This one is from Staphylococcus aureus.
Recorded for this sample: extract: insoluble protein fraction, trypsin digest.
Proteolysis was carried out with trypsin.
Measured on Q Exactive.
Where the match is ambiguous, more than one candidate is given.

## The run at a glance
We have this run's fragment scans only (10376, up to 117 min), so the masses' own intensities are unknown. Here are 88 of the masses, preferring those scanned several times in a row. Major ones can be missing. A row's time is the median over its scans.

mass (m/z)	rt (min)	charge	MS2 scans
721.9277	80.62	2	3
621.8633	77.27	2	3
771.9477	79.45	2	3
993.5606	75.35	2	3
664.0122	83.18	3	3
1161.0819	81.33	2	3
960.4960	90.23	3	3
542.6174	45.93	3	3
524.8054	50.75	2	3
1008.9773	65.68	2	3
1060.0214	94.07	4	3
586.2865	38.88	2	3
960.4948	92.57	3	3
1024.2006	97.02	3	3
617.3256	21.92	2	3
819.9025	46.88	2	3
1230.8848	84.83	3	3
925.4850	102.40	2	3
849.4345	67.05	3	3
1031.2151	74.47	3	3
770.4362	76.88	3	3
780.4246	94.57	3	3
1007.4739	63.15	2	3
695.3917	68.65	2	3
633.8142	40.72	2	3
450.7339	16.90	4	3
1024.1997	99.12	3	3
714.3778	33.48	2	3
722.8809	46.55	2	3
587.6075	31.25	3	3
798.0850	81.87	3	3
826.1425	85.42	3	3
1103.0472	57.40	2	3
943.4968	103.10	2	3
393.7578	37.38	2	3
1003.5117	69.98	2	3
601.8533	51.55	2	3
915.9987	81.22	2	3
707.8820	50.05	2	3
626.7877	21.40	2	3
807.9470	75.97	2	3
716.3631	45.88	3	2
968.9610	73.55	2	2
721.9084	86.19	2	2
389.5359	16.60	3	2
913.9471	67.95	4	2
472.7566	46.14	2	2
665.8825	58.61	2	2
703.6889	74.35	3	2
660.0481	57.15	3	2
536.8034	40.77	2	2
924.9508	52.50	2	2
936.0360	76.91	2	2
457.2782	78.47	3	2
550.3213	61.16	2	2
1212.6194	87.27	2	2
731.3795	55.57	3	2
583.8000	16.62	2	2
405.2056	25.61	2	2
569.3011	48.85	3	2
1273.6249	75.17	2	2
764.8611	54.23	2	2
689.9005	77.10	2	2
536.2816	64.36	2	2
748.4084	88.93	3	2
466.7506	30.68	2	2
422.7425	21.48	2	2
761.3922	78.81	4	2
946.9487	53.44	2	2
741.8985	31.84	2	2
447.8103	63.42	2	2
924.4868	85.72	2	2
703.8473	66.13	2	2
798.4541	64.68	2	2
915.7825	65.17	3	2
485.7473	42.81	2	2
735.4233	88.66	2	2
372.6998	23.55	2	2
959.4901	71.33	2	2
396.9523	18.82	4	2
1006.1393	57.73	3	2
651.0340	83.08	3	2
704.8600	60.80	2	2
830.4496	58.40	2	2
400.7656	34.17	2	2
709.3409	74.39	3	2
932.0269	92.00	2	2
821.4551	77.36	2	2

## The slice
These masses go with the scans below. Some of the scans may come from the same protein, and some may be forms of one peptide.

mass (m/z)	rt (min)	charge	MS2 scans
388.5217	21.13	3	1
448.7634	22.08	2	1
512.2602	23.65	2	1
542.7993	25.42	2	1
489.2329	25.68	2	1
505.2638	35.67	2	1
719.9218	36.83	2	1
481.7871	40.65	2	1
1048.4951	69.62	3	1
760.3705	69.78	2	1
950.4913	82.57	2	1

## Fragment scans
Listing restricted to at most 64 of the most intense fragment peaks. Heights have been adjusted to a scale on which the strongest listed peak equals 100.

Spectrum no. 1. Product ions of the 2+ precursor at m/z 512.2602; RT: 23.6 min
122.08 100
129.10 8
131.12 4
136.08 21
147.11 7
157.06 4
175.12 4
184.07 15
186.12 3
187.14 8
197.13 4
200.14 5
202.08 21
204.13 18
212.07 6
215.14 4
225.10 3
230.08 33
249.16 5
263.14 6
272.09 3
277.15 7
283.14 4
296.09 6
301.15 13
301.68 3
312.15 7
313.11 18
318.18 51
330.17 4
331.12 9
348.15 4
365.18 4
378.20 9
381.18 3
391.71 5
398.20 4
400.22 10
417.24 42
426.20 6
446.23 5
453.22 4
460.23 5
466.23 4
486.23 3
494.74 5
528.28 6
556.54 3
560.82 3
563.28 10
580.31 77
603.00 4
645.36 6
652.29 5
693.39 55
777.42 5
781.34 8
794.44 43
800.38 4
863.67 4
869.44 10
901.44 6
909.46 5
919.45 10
Sequence: NDTLYVNGK (99%)
Explained peaks:
- 129.10: y1-H2O
- 136.08: imm(Y)
- 147.11: y1
- 186.12: y2-H2O
- 187.14: internal TL-CO
- 197.13: internal TL-H2O
- 202.08: a2
- 204.13: y2
- 212.07: b2-H2O
- 215.14: internal TL
- 230.08: b2
- 249.16: internal LY-CO
- 263.14: internal YV
- 277.15: internal LY
- 301.15: y3-NH3
- 312.15: internal DTL-H2O
- 313.11: b3-H2O
- 318.18: y3
- 330.17: internal DTL
- 331.12: b3
- 378.20: internal TLY
- 400.22: y4-NH3
- 417.24: y4
- 426.20: b4-H2O
- 446.23: y8-H2O²⁺
- 563.28: y5-NH3
- 580.31: y5
- 693.39: y6
- 777.42: y7-NH3
- 794.44: y7
- 909.46: y8

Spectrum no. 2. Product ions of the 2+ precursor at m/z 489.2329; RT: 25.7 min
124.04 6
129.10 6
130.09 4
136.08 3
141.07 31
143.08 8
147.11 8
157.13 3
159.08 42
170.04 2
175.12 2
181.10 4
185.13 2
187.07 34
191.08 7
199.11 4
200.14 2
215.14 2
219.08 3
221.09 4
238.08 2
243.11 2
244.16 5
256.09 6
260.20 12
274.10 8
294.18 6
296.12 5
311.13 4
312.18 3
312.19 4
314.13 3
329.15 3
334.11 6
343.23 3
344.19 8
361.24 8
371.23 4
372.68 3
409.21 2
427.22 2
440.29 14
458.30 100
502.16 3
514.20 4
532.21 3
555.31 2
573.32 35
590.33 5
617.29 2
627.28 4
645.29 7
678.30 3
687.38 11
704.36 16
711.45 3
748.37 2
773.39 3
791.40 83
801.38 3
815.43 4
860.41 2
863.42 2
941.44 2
Sequence: GESMDPTLK (99%)
Explained peaks:
- 129.10: y1-H2O
- 130.09: y1-NH3
- 147.11: y1
- 159.08: a2
- 181.10: internal PT-H2O
- 187.07: b2
- 191.08: internal SM-CO
- 199.11: internal PT
- 215.14: internal TL
- 219.08: internal SM
- 256.09: b3-H2O
- 260.20: y2
- 274.10: b3
- 294.18: internal PTL-H2O
- 296.12: internal DPT-H2O
- 312.19: internal PTL
- 314.13: internal DPT
- 334.11: internal SMD
- 343.23: y3-H2O
- 361.24: y3
- 427.22: internal DPTL
- 440.29: y4-H2O
- 458.30: y4
- 502.16: b5-H2O
- 555.31: y5-H2O
- 573.32: y5
- 704.36: y6
- 773.39: y7-H2O
- 791.40: y7

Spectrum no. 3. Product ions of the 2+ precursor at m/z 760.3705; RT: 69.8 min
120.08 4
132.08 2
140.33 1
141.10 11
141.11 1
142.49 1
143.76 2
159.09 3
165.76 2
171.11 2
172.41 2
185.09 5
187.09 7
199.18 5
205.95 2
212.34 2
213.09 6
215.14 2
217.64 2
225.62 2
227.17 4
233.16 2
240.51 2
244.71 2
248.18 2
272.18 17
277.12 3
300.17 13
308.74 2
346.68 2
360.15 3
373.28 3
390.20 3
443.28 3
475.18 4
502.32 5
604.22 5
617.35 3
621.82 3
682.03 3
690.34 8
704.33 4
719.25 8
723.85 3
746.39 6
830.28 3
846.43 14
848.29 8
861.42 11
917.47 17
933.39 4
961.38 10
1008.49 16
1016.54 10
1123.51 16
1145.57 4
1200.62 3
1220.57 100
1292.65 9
Sequence: LWPDFDEDELIK (99%)
Explained peaks:
- 120.08: imm(F)
- 159.09: imm(W)
- 185.09: internal PD-CO
- 199.18: internal LI-CO
- 213.09: internal PD
- 227.17: internal LI
- 272.18: a2
- 300.17: b2
- 360.15: internal PDF
- 373.28: y3
- 475.18: internal PDFD
- 502.32: y4
- 604.22: internal PDFDE
- 617.35: y5
- 719.25: internal PDFDED
- 746.39: y6
- 861.42: y7
- 1008.49: y8
- 1123.51: y9
- 1220.57: y10

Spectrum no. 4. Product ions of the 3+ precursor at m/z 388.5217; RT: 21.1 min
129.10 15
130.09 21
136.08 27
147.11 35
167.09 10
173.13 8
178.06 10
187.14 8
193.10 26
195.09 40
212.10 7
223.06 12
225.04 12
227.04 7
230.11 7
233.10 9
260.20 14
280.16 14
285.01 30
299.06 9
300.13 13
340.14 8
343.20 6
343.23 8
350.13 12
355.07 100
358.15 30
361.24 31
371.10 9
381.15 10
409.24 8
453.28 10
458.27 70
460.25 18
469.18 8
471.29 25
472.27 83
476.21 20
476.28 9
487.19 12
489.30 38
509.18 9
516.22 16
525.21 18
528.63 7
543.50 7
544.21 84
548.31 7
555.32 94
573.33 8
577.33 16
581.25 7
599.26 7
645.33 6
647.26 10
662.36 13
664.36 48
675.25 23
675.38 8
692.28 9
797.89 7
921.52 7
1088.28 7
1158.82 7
Sequence: GHYEGMQTIK (99%)
Explained peaks:
- 129.10: y1-H2O
- 130.09: y1-NH3
- 136.08: imm(Y)
- 147.11: y1
- 167.09: a2
- 195.09: b2
- 260.20: y2
- 340.14: b3-H2O
- 343.23: y3-H2O
- 350.13: internal YEG
- 358.15: b3
- 361.24: y3
- 469.18: b4-H2O
- 471.29: y4-H2O
- 472.27: y4-NH3
- 487.19: b4
- 489.30: y4
- 516.22: a5
- 544.21: b5
- 647.26: a6
- 675.25: b6

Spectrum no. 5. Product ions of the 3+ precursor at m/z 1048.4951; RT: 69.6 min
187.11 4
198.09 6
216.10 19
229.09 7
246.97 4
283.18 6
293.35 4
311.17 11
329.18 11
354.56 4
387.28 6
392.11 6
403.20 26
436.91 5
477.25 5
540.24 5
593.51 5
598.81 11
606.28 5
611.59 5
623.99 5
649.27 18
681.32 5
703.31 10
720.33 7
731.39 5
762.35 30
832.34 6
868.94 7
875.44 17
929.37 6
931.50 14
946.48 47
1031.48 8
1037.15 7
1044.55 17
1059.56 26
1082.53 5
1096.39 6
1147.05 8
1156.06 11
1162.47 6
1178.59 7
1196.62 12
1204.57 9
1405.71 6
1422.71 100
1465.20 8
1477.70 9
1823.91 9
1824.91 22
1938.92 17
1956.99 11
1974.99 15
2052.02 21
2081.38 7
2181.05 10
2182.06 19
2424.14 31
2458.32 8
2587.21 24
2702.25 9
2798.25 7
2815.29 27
Sequence: NTINNYNEELDSSNIPEHIAIIMDGNGR (99%)
Explained peaks:
- 198.09: b2-H2O
- 216.10: b2
- 229.09: internal NN
- 311.17: b3-H2O
- 329.18: b3
- 403.20: y4
- 477.25: internal IPEH
- 540.24: b5-NH3
- 598.81: y11²⁺
- 649.27: y6
- 703.31: b6-NH3
- 720.33: b6
- 762.35: y7
- 868.94: y16²⁺
- 875.44: y8
- 946.48: y9
- 1059.56: y10
- 1196.62: y11
- 1422.71: y13
- 1823.91: y17
- 1938.92: y18
- 2052.02: y19
- 2181.05: y20
- 2182.06: y20 isotope
- 2424.14: y22
- 2587.21: y23
- 2815.29: y25

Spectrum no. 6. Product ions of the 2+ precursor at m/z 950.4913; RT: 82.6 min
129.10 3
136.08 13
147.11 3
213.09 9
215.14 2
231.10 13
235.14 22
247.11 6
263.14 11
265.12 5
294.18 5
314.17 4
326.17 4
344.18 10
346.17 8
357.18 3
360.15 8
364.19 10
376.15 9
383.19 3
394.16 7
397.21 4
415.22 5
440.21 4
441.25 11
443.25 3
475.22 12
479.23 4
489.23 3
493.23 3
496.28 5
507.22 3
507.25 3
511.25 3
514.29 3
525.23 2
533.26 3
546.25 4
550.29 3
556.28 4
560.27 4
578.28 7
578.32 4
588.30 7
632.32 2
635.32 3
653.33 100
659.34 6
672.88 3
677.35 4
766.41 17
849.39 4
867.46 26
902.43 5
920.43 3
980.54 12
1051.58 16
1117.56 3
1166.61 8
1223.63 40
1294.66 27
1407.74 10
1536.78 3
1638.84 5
Sequence: VYTELAGDAITLPDFFK (99%)
Explained peaks:
- 129.10: y1-H2O
- 136.08: imm(Y)
- 147.11: y1
- 213.09: internal PD
- 215.14: internal IT
- 231.10: internal TE
- 235.14: a2
- 247.11: internal YT-H2O
- 263.14: b2
- 265.12: internal YT
- 294.18: y2
- 314.17: internal ELA
- 326.17: internal LPD
- 344.18: internal TEL
- 346.17: b3-H2O
- 357.18: internal LAGD
- 360.15: internal PDF
- 364.19: b3
- 376.15: internal YTE-H2O
- 394.16: internal YTE
- 415.22: internal TELA
- 441.25: y3
- 475.22: b4-H2O
- 493.23: b4
- 507.22: internal PDFF
- 556.28: y4
- 588.30: b5-H2O
- 635.32: y5-H2O
- 653.33: y5
- 659.34: b6-H2O
- 677.35: b6
- 766.41: y6
- 849.39: b8
- 867.46: y7
- 902.43: b9-H2O
- 920.43: b9
- 980.54: y8
- 1051.58: y9
- 1166.61: y10
- 1223.63: y11
- 1294.66: y12
- 1407.74: y13
- 1536.78: y14

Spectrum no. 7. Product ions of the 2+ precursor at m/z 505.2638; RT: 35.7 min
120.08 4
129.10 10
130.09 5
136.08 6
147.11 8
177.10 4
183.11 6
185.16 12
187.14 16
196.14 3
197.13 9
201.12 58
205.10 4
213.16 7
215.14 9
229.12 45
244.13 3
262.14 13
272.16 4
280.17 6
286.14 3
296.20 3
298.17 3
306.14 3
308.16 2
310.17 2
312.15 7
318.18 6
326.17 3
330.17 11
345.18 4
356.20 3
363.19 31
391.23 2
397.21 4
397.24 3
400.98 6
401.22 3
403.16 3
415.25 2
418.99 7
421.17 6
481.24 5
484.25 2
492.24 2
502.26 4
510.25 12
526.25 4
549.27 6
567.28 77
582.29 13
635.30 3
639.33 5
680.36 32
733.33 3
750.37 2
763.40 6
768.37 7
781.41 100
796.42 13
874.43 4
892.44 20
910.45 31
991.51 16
Sequence: VETIGFTDK (99%)
Explained peaks:
- 120.08: imm(F)
- 129.10: y1-H2O
- 130.09: y1-NH3
- 147.11: y1
- 177.10: internal GF-CO
- 187.14: internal TI-CO
- 197.13: internal TI-H2O
- 201.12: a2
- 205.10: internal GF
- 215.14: internal TI
- 229.12: b2
- 244.13: y2-H2O
- 262.14: y2
- 272.16: internal TIG
- 306.14: internal GFT
- 312.15: b3-H2O
- 330.17: b3
- 345.18: y3-H2O
- 363.19: y3
- 421.17: internal GFTD
- 492.24: y4-H2O
- 510.25: y4
- 549.27: y5-H2O
- 567.28: y5
- 680.36: y6
- 763.40: y7-H2O
- 781.41: y7
- 892.44: y8-H2O
- 910.45: y8

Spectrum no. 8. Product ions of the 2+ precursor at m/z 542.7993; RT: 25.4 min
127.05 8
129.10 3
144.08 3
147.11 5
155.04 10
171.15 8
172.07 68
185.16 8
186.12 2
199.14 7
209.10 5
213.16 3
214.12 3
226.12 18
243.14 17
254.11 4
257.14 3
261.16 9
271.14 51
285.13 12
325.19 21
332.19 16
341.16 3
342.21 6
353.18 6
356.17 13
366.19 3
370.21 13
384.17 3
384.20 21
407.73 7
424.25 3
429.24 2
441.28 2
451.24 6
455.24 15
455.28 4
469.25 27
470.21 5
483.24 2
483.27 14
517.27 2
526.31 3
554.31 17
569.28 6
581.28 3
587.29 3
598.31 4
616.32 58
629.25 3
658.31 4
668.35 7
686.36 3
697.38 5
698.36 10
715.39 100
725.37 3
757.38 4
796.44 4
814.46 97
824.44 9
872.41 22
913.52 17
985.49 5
Sequence: GNVVVFHANK (99%)
Explained peaks:
- 129.10: y1-H2O
- 144.08: a2
- 147.11: y1
- 155.04: b2-NH3
- 171.15: internal VV-CO
- 172.07: b2
- 186.12: internal NV-CO
- 199.14: internal VV
- 209.10: internal HA
- 214.12: internal NV
- 243.14: a3
- 254.11: b3-NH3
- 257.14: internal FH-CO
- 261.16: y2
- 271.14: b3
- 285.13: internal FH
- 332.19: y3
- 342.21: a4
- 353.18: b4-NH3
- 356.17: internal FHA
- 370.21: b4
- 384.20: internal VFH
- 407.73: y7²⁺
- 451.24: y4-H2O
- 455.24: internal VFHA
- 469.25: y4
- 470.21: internal FHAN
- 483.27: internal VVFH
- 616.32: y5
- 698.36: y6-NH3
- 715.39: y6
- 796.44: a8
- 814.46: y7
- 824.44: b8
- 913.52: y8

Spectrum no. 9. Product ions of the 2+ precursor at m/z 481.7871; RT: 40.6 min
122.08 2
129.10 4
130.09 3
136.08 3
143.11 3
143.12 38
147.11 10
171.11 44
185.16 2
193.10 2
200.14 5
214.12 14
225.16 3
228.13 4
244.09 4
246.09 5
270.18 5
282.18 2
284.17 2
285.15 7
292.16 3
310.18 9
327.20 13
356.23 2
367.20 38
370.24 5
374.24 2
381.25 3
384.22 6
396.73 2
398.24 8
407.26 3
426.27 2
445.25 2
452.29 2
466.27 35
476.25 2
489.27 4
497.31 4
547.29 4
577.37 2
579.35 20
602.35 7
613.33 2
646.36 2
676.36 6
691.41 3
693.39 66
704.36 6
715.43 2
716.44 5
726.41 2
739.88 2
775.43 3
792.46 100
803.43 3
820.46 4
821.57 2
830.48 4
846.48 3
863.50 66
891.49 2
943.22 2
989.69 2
Sequence: VAVNIVGYK (99%)
Explained peaks:
- 129.10: y1-H2O
- 130.09: y1-NH3
- 136.08: imm(Y)
- 143.12: a2
- 147.11: y1
- 171.11: b2
- 200.14: internal NI-CO
- 214.12: internal VN
- 228.13: internal NI
- 270.18: b3
- 285.15: internal AVN
- 292.16: y2-H2O
- 310.18: y2
- 327.20: internal VNI
- 356.23: a4
- 367.20: y3
- 384.22: b4
- 396.73: y7²⁺
- 398.24: internal AVNI
- 426.27: internal VNIV
- 466.27: y4
- 497.31: b5
- 579.35: y5
- 676.36: y6-NH3
- 693.39: y6
- 775.43: y7-NH3
- 792.46: y7
- 846.48: y8-NH3
- 863.50: y8
Further peaks fit a co-eluting peptide: MNIIDQVK, 2+, precursor 480.76. Ions: b2 246.09, y3 374.24, y4 489.27, y5 602.35, y6 715.43

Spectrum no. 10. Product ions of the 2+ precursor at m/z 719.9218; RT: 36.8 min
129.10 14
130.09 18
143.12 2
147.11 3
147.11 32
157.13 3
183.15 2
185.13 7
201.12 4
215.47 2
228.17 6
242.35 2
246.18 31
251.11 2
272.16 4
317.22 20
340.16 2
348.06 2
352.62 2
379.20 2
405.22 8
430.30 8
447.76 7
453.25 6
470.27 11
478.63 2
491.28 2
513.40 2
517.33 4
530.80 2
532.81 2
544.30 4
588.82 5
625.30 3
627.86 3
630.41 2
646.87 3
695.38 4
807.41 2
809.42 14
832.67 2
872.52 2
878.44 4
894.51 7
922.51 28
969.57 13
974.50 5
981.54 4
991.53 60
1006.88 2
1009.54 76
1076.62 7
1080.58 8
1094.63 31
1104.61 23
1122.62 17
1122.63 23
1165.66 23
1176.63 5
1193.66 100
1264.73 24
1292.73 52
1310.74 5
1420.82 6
Sequence: LAERPQNLSLAVK (99%)
Explained peaks:
- 129.10: y1-H2O
- 130.09: y1-NH3
- 147.11: y1
- 157.13: a2
- 185.13: b2
- 201.12: internal LS
- 228.17: y2-H2O
- 246.18: y2
- 272.16: internal SLA
- 317.22: y3
- 340.16: internal PQN
- 405.22: b7²⁺
- 430.30: y4
- 453.25: b4-NH3
- 470.27: b4
- 517.33: y5
- 588.82: b11-NH3²⁺
- 627.86: y11²⁺
- 646.87: b12²⁺
- 695.38: b6
- 809.42: b7
- 872.52: y8
- 894.51: a8
- 922.51: b8
- 969.57: y9
- 981.54: a9
- 991.53: b9-H2O
- 1009.54: b9
- 1094.63: a10
- 1104.61: b10-H2O
- 1122.63: b10
- 1165.66: a11
- 1176.63: b11-NH3
- 1193.66: b11
- 1264.73: a12
- 1292.73: b12

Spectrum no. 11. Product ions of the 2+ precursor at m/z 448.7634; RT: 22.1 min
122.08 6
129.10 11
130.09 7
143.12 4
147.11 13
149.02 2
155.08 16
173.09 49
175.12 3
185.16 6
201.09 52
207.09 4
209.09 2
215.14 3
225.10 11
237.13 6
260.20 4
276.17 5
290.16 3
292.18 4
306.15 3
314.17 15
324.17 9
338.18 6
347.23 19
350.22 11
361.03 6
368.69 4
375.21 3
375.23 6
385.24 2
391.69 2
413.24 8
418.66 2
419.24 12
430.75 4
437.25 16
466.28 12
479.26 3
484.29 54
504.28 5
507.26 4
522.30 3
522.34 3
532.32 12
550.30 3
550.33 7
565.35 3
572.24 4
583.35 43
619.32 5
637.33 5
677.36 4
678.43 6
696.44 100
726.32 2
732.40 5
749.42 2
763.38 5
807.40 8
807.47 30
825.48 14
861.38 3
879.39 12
Sequence: AELVHSIK (99%)
Explained peaks:
- 129.10: y1-H2O
- 130.09: y1-NH3
- 147.11: y1
- 173.09: a2
- 201.09: b2
- 207.09: internal HS-H2O
- 225.10: internal HS
- 237.13: internal VH
- 260.20: y2
- 292.18: y5²⁺
- 306.15: internal VHS-H2O
- 314.17: b3
- 324.17: internal VHS
- 338.18: internal HSI
- 347.23: y3
- 350.22: internal LVH
- 385.24: a4
- 413.24: b4
- 437.25: internal LVHS
- 466.28: y4-H2O
- 479.26: internal ELVH
- 484.29: y4
- 522.30: a5
- 550.30: b5
- 565.35: y5-H2O
- 583.35: y5
- 619.32: b6-H2O
- 637.33: b6
- 678.43: y6-H2O
- 696.44: y6
- 732.40: b7-H2O
- 807.47: y7-H2O
- 825.48: y7

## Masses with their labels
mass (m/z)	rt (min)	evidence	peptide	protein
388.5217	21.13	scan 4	GHYEGMQTIK	uppS
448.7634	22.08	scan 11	AELVHSIK	uppS
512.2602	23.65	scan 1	NDTLYVNGK	spsB
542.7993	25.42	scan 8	GNVVVFHANK	spsB
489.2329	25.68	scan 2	GESMDPTLK	spsB
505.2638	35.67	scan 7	VETIGFTDK	uppS
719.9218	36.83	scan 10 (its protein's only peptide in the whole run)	LAERPQNLSLAVK	fadM (rests on one peptide)
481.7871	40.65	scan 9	VAVNIVGYK	a variant or close relative of spsB
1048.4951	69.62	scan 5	NTINNYNEELDSSNIPEHIAIIMDGNGR	uppS
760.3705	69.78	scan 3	LWPDFDEDELIK	uppS
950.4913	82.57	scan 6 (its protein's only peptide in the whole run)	VYTELAGDAITLPDFFK	putP (rests on one peptide)

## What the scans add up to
- Scans 1, 2, 8 and 9: 4 peptides of Signal peptidase IB (spsB, P0A070) or of its close relatives.
- Scans 3, 4, 5, 7 and 11: 5 peptides of Isoprenyl transferase (uppS, P60476). These scans cover residues 10-37, 49-58, 114-122, 156-163 and 227-238 of its 256 residues.